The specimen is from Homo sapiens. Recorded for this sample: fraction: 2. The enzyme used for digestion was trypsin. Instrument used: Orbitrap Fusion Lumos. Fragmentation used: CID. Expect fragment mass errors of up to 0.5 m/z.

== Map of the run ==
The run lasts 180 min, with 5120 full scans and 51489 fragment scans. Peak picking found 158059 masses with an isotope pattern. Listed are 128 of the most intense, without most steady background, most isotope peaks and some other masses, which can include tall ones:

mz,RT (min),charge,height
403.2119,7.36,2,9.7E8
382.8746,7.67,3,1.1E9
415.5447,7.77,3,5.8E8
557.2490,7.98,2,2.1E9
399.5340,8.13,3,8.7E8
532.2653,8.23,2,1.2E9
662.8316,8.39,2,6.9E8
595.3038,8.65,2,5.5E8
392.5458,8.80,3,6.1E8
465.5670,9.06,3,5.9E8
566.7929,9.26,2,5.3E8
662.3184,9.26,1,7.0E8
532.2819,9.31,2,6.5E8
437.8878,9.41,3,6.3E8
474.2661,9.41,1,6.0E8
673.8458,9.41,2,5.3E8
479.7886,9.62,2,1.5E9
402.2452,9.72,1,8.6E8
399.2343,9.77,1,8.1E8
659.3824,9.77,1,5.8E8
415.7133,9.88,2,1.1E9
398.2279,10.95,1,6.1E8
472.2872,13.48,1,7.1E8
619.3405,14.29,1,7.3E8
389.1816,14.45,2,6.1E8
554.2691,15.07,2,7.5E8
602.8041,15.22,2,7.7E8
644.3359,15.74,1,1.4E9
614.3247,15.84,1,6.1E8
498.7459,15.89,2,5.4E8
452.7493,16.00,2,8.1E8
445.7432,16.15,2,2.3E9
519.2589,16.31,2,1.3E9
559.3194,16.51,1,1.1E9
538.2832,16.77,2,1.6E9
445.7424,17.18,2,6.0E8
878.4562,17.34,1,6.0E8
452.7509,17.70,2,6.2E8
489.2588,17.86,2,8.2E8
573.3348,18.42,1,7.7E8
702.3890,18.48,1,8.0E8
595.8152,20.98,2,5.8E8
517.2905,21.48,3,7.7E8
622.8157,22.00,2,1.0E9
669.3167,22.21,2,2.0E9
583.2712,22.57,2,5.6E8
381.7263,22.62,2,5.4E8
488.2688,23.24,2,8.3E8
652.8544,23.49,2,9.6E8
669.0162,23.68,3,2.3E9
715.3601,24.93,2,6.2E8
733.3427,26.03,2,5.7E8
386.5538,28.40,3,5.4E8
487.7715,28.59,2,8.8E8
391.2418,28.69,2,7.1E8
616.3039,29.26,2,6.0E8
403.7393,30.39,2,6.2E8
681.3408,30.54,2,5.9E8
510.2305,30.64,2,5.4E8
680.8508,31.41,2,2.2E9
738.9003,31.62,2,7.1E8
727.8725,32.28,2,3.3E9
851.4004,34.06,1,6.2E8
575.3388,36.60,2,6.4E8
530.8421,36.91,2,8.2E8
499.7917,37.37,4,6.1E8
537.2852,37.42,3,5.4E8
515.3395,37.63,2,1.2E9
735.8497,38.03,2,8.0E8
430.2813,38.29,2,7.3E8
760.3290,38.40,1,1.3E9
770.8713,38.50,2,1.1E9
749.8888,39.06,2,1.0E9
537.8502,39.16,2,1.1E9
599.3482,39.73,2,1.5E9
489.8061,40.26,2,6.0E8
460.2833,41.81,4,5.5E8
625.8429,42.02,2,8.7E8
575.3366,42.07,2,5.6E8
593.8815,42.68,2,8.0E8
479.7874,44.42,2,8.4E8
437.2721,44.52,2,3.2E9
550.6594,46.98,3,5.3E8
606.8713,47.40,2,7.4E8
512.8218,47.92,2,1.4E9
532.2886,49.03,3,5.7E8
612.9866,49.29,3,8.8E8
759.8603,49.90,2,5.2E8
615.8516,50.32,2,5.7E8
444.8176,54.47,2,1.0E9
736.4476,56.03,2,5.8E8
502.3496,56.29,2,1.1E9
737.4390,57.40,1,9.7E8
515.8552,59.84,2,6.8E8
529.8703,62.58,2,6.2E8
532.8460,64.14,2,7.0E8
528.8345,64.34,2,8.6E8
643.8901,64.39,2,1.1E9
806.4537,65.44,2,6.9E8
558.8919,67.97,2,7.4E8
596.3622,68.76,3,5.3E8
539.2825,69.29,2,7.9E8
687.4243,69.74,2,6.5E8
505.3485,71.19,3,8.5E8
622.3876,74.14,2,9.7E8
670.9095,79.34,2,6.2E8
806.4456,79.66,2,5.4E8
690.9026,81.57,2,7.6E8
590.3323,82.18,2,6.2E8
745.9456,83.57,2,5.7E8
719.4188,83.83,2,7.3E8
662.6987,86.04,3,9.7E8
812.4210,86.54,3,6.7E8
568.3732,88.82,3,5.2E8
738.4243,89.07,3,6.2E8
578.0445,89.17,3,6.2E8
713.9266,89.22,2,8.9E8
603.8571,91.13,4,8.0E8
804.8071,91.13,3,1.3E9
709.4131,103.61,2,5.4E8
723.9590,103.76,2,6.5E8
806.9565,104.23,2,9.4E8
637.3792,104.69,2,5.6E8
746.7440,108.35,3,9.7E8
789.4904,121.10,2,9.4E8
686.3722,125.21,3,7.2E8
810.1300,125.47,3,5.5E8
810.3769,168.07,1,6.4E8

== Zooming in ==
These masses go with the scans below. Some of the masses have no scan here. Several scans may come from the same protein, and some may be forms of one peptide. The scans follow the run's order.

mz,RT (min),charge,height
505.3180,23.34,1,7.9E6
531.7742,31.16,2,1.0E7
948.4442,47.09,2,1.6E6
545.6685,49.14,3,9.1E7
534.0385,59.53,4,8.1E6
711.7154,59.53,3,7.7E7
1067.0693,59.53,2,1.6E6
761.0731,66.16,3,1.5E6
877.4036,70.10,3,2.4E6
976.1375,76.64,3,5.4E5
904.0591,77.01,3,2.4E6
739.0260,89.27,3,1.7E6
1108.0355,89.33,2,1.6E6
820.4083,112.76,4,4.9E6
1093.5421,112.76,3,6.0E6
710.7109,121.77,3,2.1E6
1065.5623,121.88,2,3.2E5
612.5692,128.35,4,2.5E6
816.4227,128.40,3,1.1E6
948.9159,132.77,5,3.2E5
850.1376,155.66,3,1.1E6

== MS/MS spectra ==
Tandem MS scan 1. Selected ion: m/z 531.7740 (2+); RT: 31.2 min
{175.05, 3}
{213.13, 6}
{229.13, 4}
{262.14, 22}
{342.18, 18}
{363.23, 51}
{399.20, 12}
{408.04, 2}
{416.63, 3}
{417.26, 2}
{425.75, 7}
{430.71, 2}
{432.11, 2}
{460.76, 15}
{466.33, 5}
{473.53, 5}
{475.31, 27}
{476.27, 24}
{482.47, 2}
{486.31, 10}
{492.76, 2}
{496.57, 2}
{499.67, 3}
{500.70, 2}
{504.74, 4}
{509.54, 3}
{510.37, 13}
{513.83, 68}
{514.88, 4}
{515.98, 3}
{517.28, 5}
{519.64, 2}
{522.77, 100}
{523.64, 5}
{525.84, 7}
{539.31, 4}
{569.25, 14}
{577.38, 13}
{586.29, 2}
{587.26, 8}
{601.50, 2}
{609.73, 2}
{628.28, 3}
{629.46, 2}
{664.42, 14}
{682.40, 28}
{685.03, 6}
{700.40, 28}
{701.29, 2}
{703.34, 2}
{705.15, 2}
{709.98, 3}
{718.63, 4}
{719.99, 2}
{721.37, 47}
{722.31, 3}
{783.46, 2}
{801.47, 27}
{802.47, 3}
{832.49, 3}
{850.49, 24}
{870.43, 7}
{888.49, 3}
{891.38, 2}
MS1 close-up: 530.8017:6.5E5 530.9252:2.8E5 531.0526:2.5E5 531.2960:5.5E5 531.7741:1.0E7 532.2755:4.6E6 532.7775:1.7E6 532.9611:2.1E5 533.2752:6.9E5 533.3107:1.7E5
Proposed peptide: (+42.01)-AVEGSTITSR
Confidence: very high, 99%
Source protein: Mitogen-activated protein kinase-binding protein 1 (MAPKBP1, O60336)
Peaks accounted for: 175.05 y1 | 213.13 b2 | 262.14 y2 | 342.18 b3 | 363.23 y3 | 399.20 b4 | 425.75 y8++ | 475.31 y9++ | 476.27 y4 | 486.31 b5 | 522.77 p-H2O++ | 569.25 b6-H2O | 577.38 y5 | 587.26 b6 | 664.42 y6 | 682.40 b7-H2O | 700.40 b7 | 701.29 b7 iso1 | 721.37 y7 | 722.31 y7 iso1 | 783.46 b8-H2O | 801.47 b8 | 802.47 b8 iso1 | 832.49 y8-H2O | 850.49 y8 | 870.43 b9-H2O | 888.49 b9

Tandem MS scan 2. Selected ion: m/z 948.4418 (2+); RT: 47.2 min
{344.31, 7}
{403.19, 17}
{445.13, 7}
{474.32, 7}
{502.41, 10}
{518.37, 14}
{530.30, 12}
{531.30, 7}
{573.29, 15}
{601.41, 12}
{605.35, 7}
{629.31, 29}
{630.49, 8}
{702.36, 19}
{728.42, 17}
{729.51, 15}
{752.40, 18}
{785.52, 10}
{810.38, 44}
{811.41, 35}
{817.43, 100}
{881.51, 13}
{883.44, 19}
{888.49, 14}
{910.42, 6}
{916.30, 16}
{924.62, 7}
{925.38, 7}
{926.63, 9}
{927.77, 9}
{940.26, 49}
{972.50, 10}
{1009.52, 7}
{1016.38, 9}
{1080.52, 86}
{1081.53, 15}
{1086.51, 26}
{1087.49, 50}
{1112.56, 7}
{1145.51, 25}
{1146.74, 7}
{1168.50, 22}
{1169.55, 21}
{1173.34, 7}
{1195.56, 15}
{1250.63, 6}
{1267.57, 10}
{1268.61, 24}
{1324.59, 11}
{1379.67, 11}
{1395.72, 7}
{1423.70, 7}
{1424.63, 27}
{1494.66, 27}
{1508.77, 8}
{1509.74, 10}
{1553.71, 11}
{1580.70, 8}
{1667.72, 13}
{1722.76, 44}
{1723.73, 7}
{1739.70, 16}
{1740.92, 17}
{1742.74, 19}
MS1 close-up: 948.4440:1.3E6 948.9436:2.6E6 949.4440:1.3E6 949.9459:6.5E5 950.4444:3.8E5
Proposed peptide: (+229.16)-NEGVVGGEDYEEVDR
Confidence: very high, 99%
Source protein: E3 ubiquitin-protein ligase ZNF598 (ZNF598, Q86UK7)
Peaks accounted for: 344.31 b1 | 445.13 a2 | 502.41 a3 | 518.37 y4 | 530.30 b3 | 601.41 a4 | 629.31 b4 | 630.49 b4 iso1 | 728.42 b5 | 785.52 b6 | 810.38 y6 | 925.38 y7 | 940.26 p-NH3++ | 1086.51 b9 | 1168.50 y10 | 1250.63 y11-NH3 | 1267.57 y11 | 1423.70 y13

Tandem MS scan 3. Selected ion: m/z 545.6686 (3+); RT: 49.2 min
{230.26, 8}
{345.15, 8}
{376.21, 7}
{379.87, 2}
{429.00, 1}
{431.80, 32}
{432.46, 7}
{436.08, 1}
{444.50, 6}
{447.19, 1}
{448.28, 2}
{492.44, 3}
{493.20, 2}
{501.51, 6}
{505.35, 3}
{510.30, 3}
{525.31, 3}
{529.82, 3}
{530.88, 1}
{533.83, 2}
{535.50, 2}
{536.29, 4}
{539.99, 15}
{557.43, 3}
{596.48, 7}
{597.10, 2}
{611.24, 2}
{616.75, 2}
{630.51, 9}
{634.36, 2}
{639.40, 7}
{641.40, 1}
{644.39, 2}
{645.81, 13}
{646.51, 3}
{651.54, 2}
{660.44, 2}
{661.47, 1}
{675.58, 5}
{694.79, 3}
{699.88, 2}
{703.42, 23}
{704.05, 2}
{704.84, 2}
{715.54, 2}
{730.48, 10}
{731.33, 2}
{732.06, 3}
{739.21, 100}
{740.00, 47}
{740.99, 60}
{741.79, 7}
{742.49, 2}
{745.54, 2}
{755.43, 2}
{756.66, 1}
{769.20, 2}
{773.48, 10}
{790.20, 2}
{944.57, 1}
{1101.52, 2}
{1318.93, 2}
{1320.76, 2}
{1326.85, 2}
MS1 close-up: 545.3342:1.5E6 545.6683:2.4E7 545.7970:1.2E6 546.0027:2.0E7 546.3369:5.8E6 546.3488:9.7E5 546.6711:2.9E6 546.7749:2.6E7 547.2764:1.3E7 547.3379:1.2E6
Proposed peptide: (+229.16)-DVLSEK(+229.16)EK(+229.16)
Confidence: very high, 99%
Source protein: Regulation of nuclear pre-mRNA domain-containing protein 1B (RPRD1B, Q9NQG5)
Peaks accounted for: 345.15 b1 | 376.21 y1 | 431.80 y3++ | 505.35 y2 | 557.43 b3 | 596.48 y6++ | 630.51 b7++ | 644.39 b4 | 645.81 y7++ | 773.48 b5

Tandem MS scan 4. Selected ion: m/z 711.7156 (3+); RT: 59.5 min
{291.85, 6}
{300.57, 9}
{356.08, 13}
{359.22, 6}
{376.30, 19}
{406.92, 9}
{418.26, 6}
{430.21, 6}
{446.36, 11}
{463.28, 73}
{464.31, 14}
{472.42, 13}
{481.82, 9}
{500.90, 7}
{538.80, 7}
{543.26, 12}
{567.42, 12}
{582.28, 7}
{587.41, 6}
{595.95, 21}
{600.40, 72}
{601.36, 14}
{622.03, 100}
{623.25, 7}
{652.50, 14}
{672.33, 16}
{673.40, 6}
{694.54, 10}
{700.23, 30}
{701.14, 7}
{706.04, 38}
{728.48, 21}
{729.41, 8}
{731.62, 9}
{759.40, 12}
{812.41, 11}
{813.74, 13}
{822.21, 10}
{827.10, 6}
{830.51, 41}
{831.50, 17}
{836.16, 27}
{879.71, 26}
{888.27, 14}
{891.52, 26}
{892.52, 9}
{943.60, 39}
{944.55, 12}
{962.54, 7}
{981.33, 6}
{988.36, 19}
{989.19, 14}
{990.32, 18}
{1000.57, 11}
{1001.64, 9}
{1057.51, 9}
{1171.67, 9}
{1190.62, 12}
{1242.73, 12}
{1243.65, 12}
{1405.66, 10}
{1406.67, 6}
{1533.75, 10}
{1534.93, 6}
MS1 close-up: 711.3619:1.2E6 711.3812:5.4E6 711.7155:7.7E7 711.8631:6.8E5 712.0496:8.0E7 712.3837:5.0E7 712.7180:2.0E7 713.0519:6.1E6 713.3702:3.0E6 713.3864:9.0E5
Proposed peptide: (+229.16)-EAIESAIGGNAYQHSK(+229.16)
Confidence: very high, 99%
Source protein: Dynein light chain Tctex-type 1 (DYNLT1, P63172)
Peaks accounted for: 359.22 b1 | 376.30 y1 | 430.21 b2 | 446.36 y5++ or y2-NH3 | 463.28 y2 | 464.31 y2 iso1 | 472.42 b7++ | 481.82 y6++ | 500.90 b8++ | 538.80 y7++ | 543.26 b3 | 567.42 y8++ | 595.95 y9++ | 600.40 y3 | 601.36 y3 iso1 | 622.03 b11++ | 652.50 y10++ | 672.33 b4 | 673.40 b4 iso1 | 694.54 b12-H2O++ | 706.04 p-H2O+++ | 728.48 y4 | 729.41 y4 iso1 | 731.62 y12++ | 759.40 b5 | 812.41 b6-H2O | 827.10 b14-H2O++ | 830.51 b6 | 831.50 b6 iso1 | 836.16 b14++ | 879.71 b15++ | 888.27 y15++ | 891.52 y5 | 892.52 y5 iso1 | 943.60 b7 | 962.54 y6 | 1000.57 b8 | 1057.51 b9 | 1171.67 b10 | 1190.62 y9 | 1242.73 b11 | 1243.65 b11 iso1 | 1405.66 b12 | 1406.67 b12 iso1 | 1533.75 b13 | 1534.93 b13 iso1

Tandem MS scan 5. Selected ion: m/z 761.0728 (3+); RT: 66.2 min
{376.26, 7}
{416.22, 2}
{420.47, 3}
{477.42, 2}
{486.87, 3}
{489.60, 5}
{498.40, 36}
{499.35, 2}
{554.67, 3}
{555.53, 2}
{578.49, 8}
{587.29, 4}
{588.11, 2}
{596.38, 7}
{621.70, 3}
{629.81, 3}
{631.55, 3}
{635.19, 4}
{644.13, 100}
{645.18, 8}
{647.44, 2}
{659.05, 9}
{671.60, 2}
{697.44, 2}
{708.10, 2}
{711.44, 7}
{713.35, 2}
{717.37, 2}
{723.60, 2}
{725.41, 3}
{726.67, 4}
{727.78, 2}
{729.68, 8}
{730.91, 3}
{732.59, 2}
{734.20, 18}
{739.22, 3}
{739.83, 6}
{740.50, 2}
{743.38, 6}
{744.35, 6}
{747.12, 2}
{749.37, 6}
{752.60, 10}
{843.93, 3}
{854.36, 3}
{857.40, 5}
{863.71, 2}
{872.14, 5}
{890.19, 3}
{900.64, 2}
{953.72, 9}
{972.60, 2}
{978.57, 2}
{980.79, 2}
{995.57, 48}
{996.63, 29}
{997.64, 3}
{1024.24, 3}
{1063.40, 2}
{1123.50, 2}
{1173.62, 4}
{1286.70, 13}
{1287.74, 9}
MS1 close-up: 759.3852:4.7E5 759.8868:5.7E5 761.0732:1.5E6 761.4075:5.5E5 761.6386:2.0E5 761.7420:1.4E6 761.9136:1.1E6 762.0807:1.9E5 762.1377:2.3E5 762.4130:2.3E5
Proposed peptide: (+229.16)-VSPASSVDSNIPSSQGYK(+229.16)
Confidence: high, 90%
Source protein: AF4/FMR2 family member 4 (AFF4, Q9UHB7)
Peaks accounted for: 376.26 y1 | 416.22 b2 | 498.40 y7++ | 587.29 b10++ | 596.38 y3 | 644.13 b11++ | 740.50 b6-H2O | 872.14 b16++ | 953.72 b17++ | 972.60 b8 | 995.57 y7 | 996.63 y7 iso1 | 1173.62 b10 | 1286.70 b11 | 1287.74 b11 iso1

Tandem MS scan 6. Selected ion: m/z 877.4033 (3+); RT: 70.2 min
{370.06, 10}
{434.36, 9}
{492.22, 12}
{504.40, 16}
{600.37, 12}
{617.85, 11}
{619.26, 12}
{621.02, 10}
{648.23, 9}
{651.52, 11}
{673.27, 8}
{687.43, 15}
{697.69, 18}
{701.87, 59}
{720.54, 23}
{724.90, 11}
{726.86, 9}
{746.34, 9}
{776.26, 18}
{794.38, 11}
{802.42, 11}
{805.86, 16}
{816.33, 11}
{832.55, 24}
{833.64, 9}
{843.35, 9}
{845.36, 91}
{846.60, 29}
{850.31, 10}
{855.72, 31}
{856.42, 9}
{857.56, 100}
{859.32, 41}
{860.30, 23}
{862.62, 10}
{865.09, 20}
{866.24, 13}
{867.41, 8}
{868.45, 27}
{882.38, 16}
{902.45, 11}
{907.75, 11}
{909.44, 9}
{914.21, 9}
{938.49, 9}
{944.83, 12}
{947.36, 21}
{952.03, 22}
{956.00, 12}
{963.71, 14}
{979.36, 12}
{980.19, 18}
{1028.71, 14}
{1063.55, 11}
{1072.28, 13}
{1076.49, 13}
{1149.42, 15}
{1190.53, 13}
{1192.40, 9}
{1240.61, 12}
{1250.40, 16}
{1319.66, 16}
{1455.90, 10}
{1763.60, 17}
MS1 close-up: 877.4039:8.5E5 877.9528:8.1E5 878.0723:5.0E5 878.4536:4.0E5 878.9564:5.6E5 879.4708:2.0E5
Proposed peptide: (+229.16)-ALTDDSDENEEEDAFTDQK(+229.16)
Confidence: high, 90%
Source protein: InaD-like protein (PATJ, Q8NI35)
Peaks accounted for: 434.36 y5++ | 504.40 y2 | 619.26 y3 | 651.52 b10-H2O++ | 720.54 y4 | 724.90 b11++ | 832.55 b6 | 833.64 b6 iso1 | 882.38 b14++ | 938.49 y6 | 956.00 b15++ | 1076.49 b8 | 1190.53 b9 | 1319.66 b10 | 1763.60 b14

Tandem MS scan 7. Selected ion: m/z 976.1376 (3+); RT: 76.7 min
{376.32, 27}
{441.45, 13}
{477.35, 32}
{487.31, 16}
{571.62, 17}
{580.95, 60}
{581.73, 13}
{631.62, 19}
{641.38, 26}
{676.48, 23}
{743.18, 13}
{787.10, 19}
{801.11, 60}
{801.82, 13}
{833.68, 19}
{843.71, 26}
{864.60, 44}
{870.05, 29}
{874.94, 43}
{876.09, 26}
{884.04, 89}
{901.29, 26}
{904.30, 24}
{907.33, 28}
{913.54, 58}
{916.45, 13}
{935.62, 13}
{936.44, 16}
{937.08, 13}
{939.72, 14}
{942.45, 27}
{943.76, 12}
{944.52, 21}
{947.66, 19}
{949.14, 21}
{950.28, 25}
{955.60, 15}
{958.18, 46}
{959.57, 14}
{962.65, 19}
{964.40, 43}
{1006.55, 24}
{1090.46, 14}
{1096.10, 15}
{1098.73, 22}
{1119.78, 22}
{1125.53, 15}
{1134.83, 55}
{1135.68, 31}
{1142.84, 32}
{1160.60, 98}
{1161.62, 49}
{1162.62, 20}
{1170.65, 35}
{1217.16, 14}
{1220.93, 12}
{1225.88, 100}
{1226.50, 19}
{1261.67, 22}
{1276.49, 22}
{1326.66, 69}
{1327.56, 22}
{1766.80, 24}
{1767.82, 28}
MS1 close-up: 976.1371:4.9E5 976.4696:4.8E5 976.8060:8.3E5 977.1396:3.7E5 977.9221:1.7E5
Proposed peptide: (+42.01)-M(+15.99)EPATAPRPDMAPELTPEEEQATK(+229.16)
Confidence: high, 85%
Source protein: Tyrosine-protein phosphatase non-receptor type 9 (PTPN9, P43378)
Peaks accounted for: 376.32 y1 | 477.35 y2 | 487.31 b4 | 580.95 y8++ | 631.62 y9++ | 641.38 b6-H2O | 676.48 y4 | 801.11 y12++ | 833.68 b15++ | 874.94 b16-H2O++ | 884.04 b16++ | 913.54 y23+++ | 916.45 y6-H2O | 959.57 y15++ | 1134.83 y18++ | 1160.60 y8 | 1161.62 y8 iso1 | 1220.93 y20++ | 1225.88 b22++ | 1261.67 y9 | 1276.49 b23++ | 1326.66 b12 | 1327.56 b12 iso1 | 1766.80 b16 | 1767.82 b16 iso1

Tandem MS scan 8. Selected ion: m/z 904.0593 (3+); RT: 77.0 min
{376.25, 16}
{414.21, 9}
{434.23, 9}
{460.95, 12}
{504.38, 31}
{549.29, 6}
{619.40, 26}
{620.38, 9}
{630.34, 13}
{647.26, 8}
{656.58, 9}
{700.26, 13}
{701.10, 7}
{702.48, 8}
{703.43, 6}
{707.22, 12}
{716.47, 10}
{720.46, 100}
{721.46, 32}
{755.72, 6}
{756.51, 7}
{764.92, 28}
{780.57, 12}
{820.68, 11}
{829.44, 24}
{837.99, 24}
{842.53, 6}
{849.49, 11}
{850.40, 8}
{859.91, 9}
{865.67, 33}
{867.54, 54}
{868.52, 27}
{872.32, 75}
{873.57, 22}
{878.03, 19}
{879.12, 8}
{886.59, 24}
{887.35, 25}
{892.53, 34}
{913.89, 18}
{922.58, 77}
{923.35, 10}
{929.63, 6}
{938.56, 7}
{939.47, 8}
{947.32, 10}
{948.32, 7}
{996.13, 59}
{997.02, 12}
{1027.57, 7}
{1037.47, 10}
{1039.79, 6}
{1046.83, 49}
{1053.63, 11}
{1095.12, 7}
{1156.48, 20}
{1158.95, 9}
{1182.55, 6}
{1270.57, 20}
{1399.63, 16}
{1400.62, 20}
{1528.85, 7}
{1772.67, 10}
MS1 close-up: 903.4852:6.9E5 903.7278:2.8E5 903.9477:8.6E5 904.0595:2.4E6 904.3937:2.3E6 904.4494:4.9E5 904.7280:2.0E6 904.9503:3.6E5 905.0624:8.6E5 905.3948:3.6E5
Proposed peptide: none found

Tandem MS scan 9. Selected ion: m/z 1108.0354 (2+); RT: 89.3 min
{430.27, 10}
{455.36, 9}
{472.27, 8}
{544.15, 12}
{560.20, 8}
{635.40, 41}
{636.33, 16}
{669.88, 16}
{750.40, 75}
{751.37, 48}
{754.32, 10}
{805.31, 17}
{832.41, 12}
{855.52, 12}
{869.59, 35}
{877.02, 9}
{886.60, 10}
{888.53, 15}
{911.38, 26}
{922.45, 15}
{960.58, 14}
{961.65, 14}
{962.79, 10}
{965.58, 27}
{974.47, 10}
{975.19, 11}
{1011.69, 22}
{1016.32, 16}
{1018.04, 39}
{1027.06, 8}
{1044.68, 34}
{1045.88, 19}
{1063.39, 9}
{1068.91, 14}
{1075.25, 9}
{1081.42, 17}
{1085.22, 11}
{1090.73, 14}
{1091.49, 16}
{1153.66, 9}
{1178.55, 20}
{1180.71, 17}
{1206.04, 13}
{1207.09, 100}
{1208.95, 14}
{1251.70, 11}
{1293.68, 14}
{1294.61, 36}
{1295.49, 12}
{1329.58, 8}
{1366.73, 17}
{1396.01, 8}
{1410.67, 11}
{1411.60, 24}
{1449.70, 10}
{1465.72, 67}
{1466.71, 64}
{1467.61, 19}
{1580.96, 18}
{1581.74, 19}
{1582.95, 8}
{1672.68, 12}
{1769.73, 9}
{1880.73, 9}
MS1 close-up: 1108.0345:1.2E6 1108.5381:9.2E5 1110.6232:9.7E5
Proposed peptide: (+229.16)-SLNNFC(+57.02)SQIGDDRPISY
Confidence: very high, 99%
Source protein: U4/U6 small nuclear ribonucleoprotein Prp4 (PRPF4, O43172)
Peaks accounted for: 430.27 b2 | 544.15 b3 | 635.40 y5 | 636.33 y5 iso1 | 750.40 y6 | 805.31 b5 | 922.45 y8 | 965.58 b6 | 1180.71 b8 | 1293.68 b9 | 1410.67 y12 | 1465.72 b11 | 1466.71 b11 iso1 | 1580.96 b12

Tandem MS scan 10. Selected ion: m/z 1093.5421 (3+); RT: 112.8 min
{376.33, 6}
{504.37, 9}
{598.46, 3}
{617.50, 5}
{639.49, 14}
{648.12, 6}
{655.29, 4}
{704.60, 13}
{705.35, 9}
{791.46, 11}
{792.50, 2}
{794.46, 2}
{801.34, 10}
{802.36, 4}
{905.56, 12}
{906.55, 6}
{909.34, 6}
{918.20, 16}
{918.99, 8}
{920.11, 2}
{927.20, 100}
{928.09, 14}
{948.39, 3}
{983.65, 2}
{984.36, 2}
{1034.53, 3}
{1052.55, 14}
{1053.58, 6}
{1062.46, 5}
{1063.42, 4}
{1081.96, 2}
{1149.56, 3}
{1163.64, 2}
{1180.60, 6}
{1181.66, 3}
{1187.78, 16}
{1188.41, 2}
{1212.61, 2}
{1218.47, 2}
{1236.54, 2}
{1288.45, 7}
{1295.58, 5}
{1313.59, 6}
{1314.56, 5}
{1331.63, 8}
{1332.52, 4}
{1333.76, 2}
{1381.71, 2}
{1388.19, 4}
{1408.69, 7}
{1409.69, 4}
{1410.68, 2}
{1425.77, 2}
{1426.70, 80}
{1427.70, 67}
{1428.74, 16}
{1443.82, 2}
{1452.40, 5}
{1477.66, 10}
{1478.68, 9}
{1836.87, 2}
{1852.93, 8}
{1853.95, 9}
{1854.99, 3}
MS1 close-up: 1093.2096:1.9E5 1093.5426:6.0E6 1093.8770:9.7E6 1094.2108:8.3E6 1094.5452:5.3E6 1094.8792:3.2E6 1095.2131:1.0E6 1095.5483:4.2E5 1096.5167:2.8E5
Proposed peptide: (+229.16)-TFTTNDSDTTIPMDESLQFNSSLQK(+229.16)
Confidence: very high, 99%
Source protein: Golgi SNAP receptor complex member 2 (GOSR2, O14653)
Peaks accounted for: 376.33 y1 | 504.37 y2 | 617.50 y3 | 704.60 y4 | 791.46 y5 | 792.50 y5 iso1 | 794.46 b5 | 905.56 y6 | 906.55 y6 iso1 | 909.34 b6 | 918.20 y14-H2O++ | 927.20 y14++ | 983.65 y15++ | 1052.55 y7 | 1053.58 y7 iso1 | 1163.64 y8-NH3 | 1180.60 y8 | 1181.66 y8 iso1 | 1187.78 b19++ | 1212.61 b9 | 1295.58 b10-H2O | 1313.59 b10 | 1314.56 b10 iso1 | 1331.63 b22++ | 1388.19 b23++ | 1408.69 b11-H2O | 1426.70 b11 | 1427.70 b11 iso1 | 1452.40 b24++ | 1852.93 y14 | 1853.95 y14 iso1

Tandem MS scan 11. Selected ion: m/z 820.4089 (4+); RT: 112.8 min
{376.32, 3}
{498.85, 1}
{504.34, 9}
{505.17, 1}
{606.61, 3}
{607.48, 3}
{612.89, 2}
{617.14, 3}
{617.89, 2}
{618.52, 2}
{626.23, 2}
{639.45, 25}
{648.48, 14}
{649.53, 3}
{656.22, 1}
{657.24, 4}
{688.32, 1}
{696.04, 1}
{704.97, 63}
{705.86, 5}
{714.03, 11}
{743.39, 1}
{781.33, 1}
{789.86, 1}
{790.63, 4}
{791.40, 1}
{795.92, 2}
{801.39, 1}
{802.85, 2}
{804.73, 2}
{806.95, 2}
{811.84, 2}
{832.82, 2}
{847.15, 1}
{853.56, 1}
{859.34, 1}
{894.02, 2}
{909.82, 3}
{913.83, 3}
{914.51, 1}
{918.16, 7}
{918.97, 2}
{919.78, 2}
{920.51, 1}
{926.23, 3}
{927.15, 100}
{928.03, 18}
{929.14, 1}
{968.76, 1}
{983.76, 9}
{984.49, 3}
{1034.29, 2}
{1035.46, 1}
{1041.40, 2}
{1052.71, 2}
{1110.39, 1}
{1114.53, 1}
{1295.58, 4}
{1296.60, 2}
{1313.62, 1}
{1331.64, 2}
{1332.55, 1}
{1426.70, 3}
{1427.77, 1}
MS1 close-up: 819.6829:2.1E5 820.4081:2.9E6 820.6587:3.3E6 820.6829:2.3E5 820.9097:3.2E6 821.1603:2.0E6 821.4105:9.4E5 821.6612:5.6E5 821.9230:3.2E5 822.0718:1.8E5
The same neutral mass as scan 10, at another charge and at about the same time. Recurring here: that scan's b11, b22++, y1, y2, y14++ and y15++.
Proposed peptide: (+229.16)-TFTTNDSDTTIPMDESLQFNSSLQK(+229.16)
Confidence: high, 90%
Source protein: Golgi SNAP receptor complex member 2 (GOSR2, O14653)
Peaks accounted for: 376.32 y1 | 504.34 y2 | 505.17 y2 iso1 | 648.48 b10-H2O++ | 704.97 b11-H2O++ | 714.03 b11++ | 918.16 y14-H2O++ | 927.15 y14++ | 983.76 y15++ | 984.49 b16-H2O++ | 1295.58 b10-H2O | 1331.64 b22++ | 1426.70 b11 | 1427.77 b11 iso1

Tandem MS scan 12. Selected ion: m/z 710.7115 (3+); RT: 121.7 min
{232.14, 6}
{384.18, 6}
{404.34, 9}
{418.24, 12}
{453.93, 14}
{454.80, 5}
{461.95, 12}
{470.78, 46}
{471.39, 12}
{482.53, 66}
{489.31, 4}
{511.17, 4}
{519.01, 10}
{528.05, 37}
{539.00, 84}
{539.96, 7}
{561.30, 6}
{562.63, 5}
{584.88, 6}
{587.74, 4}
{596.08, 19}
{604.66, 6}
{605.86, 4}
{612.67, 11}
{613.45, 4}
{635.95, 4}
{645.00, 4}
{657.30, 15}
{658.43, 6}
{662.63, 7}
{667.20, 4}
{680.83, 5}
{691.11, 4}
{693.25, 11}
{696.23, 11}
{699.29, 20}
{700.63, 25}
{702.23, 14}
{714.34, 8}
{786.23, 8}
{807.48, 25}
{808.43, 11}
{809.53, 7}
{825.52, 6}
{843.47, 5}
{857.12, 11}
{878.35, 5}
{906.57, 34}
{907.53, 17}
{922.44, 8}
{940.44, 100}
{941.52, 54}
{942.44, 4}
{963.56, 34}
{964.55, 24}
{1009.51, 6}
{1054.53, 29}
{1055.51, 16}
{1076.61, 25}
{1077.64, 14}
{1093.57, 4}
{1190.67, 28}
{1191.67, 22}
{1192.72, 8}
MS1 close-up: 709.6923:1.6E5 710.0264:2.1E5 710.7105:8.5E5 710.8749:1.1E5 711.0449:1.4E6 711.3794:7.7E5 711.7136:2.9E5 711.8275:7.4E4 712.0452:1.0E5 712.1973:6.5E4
Proposed peptide: (+229.16)-MSIFVVGINPEGPAAADGR
Confidence: very high, 99%
Source protein: InaD-like protein (PATJ, Q8NI35)
Peaks accounted for: 232.14 y2 | 404.34 b5++ | 418.24 y4 | 453.93 b6++ | 461.95 y10-H2O++ | 470.78 y10++ | 482.53 b7++ | 489.31 y5 | 528.05 y11++ | 539.00 b8++ | 561.30 b3 | 596.08 b9++ | 612.67 y13++ | 657.30 y7 | 658.43 y7 iso1 | 662.63 y14++ | 714.34 y8 | 807.48 b5 | 808.43 b5 iso1 | 843.47 y9 | 857.12 b15++ | 906.57 b6 | 907.53 b6 iso1 | 922.44 y10-H2O | 940.44 y10 | 941.52 y10 iso1 | 963.56 b7 | 964.55 b7 iso1 | 1054.53 y11 | 1055.51 y11 iso1 | 1076.61 b8 | 1077.64 b8 iso1 | 1190.67 b9 | 1191.67 b9 iso1

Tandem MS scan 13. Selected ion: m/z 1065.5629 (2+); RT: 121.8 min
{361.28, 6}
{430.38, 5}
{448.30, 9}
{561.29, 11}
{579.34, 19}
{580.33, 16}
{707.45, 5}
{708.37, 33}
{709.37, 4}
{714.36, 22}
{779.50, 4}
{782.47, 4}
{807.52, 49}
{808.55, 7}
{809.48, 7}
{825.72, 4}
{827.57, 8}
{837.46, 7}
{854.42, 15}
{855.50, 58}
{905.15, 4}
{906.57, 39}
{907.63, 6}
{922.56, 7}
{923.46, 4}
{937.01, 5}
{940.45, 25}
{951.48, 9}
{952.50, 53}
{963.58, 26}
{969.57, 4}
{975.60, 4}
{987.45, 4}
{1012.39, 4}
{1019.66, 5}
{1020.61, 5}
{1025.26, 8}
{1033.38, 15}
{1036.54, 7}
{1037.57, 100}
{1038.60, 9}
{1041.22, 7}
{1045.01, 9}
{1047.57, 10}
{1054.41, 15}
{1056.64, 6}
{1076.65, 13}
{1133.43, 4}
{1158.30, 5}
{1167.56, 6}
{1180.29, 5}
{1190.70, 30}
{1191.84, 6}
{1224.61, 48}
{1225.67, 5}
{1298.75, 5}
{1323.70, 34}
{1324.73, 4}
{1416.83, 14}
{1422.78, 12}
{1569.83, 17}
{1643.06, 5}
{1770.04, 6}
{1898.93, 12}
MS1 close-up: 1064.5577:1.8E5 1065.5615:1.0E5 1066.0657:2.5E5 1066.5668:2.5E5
Same neutral mass as scan 12, at another charge and at about the same time. The peaks in common include scan 12's b5, b6, b7, b8, b9, y8, y10 and y11.
Proposed peptide: (+229.16)-MSIFVVGINPEGPAAADGR
Confidence: very high, 99%
Source protein: InaD-like protein (PATJ, Q8NI35)
Peaks accounted for: 361.28 b1 | 430.38 b2-H2O | 448.30 b2 | 561.29 b3 | 708.37 b4 | 709.37 b4 iso1 | 714.36 y8 | 779.50 a5 | 807.52 b5 | 808.55 b5 iso1 | 906.57 b6 | 907.63 b6 iso1 | 922.56 y10-H2O | 940.45 y10 | 963.58 b7 | 1036.54 y11-H2O | 1054.41 y11 | 1056.64 p-H2O++ | 1076.65 b8 | 1167.56 y12 | 1190.70 b9 | 1191.84 b9 iso1 | 1224.61 y13 | 1225.67 y13 iso1 | 1323.70 y14 | 1324.73 y14 iso1 | 1416.83 b11 | 1422.78 y15 | 1569.83 y16 | 1770.04 y18 | 1898.93 b17

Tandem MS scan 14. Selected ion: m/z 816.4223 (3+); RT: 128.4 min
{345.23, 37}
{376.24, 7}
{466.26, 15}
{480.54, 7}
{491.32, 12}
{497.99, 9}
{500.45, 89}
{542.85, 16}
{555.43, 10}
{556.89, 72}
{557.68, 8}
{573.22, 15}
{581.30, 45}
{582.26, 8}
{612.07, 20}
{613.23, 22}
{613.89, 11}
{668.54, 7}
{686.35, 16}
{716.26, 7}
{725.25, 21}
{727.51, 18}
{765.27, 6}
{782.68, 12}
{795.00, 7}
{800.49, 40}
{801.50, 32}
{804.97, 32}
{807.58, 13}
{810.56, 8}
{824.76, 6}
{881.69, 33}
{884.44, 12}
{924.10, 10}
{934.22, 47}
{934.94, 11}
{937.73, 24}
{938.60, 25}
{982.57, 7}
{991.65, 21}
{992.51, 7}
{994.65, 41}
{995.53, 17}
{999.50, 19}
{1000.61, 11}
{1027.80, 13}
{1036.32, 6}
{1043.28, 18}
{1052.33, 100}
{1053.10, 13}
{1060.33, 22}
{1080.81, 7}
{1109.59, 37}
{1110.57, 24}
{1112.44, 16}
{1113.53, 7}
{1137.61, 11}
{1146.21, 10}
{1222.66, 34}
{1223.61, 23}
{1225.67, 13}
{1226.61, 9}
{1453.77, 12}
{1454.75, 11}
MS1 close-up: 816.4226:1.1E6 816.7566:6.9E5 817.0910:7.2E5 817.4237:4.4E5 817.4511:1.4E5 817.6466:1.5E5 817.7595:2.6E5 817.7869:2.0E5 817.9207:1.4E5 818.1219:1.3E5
Proposed peptide: (+229.16)-VHN(+0.98)GMDDLILDGHNILDGLR
Confidence: very high, 98%
Source protein: Golgi SNAP receptor complex member 2 (GOSR2, O14653)
Peaks accounted for: 345.23 y3 | 466.26 b2 | 497.99 y9++ | 500.45 b7++ | 555.43 y10++ | 556.89 b8++ | 573.22 y5 | 581.30 b3 | 582.26 b3 iso1 | 612.07 y11++ | 686.35 y6 | 725.25 y13++ | 727.51 b11++ | 782.68 y14++ | 800.49 y7 | 810.56 p-H2O+++ | 824.76 b13++ | 881.69 b14++ | 884.44 b6 | 934.22 y17++ | 991.65 y18++ | 994.65 y9 or b16++ | 999.50 b7 | 1000.61 b7 iso1 | 1043.28 b17-H2O++ | 1052.33 b17++ | 1060.33 y19++ | 1080.81 b18++ | 1109.59 y10 | 1110.57 y10 iso1 | 1112.44 b8 | 1113.53 b8 iso1 | 1222.66 y11 | 1223.61 y11 iso1 | 1225.67 b9 | 1226.61 b9 iso1 | 1453.77 b11 | 1454.75 b11 iso1

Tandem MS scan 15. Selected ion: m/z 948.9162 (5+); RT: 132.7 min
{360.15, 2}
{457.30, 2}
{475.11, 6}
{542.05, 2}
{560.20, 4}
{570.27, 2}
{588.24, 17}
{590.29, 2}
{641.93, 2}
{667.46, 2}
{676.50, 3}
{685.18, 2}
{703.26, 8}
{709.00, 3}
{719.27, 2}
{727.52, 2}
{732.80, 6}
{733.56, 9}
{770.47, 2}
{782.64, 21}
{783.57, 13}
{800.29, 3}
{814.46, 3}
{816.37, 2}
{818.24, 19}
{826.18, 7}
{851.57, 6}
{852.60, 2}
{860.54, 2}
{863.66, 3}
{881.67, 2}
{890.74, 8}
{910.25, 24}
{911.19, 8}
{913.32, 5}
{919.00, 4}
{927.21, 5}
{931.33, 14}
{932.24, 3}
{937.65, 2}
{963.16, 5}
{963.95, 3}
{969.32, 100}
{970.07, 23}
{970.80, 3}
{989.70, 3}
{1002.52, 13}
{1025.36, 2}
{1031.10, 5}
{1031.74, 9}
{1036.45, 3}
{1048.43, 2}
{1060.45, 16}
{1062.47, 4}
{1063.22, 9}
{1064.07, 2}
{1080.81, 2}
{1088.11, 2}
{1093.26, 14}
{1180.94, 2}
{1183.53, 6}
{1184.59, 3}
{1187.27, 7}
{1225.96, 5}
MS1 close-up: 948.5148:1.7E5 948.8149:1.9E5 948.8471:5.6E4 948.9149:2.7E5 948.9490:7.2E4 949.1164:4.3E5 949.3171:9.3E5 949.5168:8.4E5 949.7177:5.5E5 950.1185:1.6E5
Proposed peptide: (+229.16)-SAFQEEDFPALVSSVPK(+229.16)PGTAPTSLVSAWNSSSSSK(+229.16)K(+229.16)
Confidence: high, 90%
Source protein: E3 ubiquitin-protein ligase ZNF598 (ZNF598, Q86UK7)
Peaks accounted for: 360.15 a2 | 733.56 y2 | 770.47 y10++ | 782.64 b12++ | 863.66 y12++ | 969.32 y22+++ | 1036.45 b7 | 1093.26 y26+++ | 1183.53 b8 | 1184.59 b8 iso1 | 1225.96 y20++

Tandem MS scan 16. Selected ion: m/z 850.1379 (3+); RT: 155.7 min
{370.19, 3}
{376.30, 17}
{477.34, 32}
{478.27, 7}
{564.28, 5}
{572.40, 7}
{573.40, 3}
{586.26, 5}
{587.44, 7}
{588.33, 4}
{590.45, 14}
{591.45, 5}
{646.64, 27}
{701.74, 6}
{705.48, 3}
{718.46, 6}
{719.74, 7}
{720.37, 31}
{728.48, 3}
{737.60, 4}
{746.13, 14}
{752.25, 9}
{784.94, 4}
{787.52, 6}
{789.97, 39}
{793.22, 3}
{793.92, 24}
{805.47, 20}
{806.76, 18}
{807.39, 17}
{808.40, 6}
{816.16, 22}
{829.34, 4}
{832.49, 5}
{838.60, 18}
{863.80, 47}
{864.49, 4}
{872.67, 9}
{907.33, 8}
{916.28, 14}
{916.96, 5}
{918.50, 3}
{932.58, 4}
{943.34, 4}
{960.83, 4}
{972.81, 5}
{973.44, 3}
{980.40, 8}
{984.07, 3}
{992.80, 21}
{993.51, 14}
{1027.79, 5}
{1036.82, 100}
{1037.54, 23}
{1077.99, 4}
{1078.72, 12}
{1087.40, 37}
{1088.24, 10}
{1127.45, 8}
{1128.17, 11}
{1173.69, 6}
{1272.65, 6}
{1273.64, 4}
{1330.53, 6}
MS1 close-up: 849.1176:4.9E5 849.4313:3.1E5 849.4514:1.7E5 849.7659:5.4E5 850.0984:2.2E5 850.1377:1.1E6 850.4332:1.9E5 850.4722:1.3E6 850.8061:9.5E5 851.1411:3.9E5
Proposed peptide: (+229.16)-VN(+0.98)QWTTNVVEQTLSQLTK(+229.16)
Confidence: low, 60%
Lower-ranked matches: (+229.16)-VNQ(+0.98)WTTNVVEQTLSQLTK(+229.16) (very low, 15%); (+229.16)-VNQWTTN(+0.98)VVEQTLSQLTK(+229.16) (very low, 10%)
Source protein: Dynein light chain Tctex-type 1 (DYNLT1, P63172)
Peaks accounted for, taking the likeliest candidate: 376.30 y1 | 477.34 y2 | 478.27 y2 iso1 | 590.45 y3 | 591.45 y3 iso1 | 718.46 y4 | 787.52 y5-H2O | 805.47 y5 | 807.39 b12-H2O++ or b12-NH3++ | 816.16 b12++ | 863.80 b13-H2O++ | 872.67 b13++ | 916.28 b14++ | 918.50 y6 | 980.40 b15++ or y15-H2O++ | 1036.82 b16++ | 1087.40 b17++ | 1173.69 b8 | 1272.65 b9 | 1273.64 b9 iso1

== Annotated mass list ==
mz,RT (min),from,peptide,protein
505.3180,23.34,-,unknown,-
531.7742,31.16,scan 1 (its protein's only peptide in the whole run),(+42.01)-AVEGSTITSR,MAPKBP1 (rests on one peptide)
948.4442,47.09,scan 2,(+229.16)-NEGVVGGEDYEEVDR,ZNF598
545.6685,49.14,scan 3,(+229.16)-DVLSEK(+229.16)EK(+229.16),RPRD1B
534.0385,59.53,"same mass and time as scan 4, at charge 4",(+229.16)-EAIESAIGGNAYQHSK(+229.16),DYNLT1
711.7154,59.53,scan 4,(+229.16)-EAIESAIGGNAYQHSK(+229.16),DYNLT1
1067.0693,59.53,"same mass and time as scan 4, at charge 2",(+229.16)-EAIESAIGGNAYQHSK(+229.16),DYNLT1
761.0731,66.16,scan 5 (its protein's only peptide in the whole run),(+229.16)-VSPASSVDSNIPSSQGYK(+229.16),AFF4 (rests on one peptide)
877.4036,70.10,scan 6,(+229.16)-ALTDDSDENEEEDAFTDQK(+229.16),PATJ
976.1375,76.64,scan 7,(+42.01)-M(+15.99)EPATAPRPDMAPELTPEEEQATK(+229.16),PTPN9
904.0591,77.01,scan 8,unknown,-
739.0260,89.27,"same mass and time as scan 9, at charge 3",(+229.16)-SLNNFC(+57.02)SQIGDDRPISY,PRPF4
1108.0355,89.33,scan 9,(+229.16)-SLNNFC(+57.02)SQIGDDRPISY,PRPF4
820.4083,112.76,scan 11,(+229.16)-TFTTNDSDTTIPMDESLQFNSSLQK(+229.16),GOSR2
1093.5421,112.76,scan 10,(+229.16)-TFTTNDSDTTIPMDESLQFNSSLQK(+229.16),GOSR2
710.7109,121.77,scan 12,(+229.16)-MSIFVVGINPEGPAAADGR,PATJ
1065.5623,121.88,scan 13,(+229.16)-MSIFVVGINPEGPAAADGR,PATJ
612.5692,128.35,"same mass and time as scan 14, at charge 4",(+229.16)-VHN(+0.98)GMDDLILDGHNILDGLR,GOSR2
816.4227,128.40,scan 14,(+229.16)-VHN(+0.98)GMDDLILDGHNILDGLR,GOSR2
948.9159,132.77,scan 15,(+229.16)-SAFQEEDFPALVSSVPK(+229.16)PGTAPTSLVSAWNSSSSSK(+229.16)K(+229.16),ZNF598
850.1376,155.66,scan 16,(+229.16)-VN(+0.98)QWTTNVVEQTLSQLTK(+229.16) (site uncertain),DYNLT1

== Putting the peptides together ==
- Scans 2 and 15: 2 peptides of E3 ubiquitin-protein ligase ZNF598 (ZNF598, Q86UK7). These scans cover residues 297-311 and 479-515 of its 904 residues.
- Scans 4 and 16: 2 peptides of Dynein light chain Tctex-type 1 (DYNLT1, P63172). These scans cover residues 23-56 of its 113 residues.
- Scans 6, 12 and 13: 2 peptides of InaD-like protein (PATJ, Q8NI35). These scans cover residues 1207-1225 and 1262-1280 of its 1801 residues.
- Scans 10, 11 and 14: 2 peptides of Golgi SNAP receptor complex member 2 (GOSR2, O14653). These scans cover residues 108-152 of its 212 residues.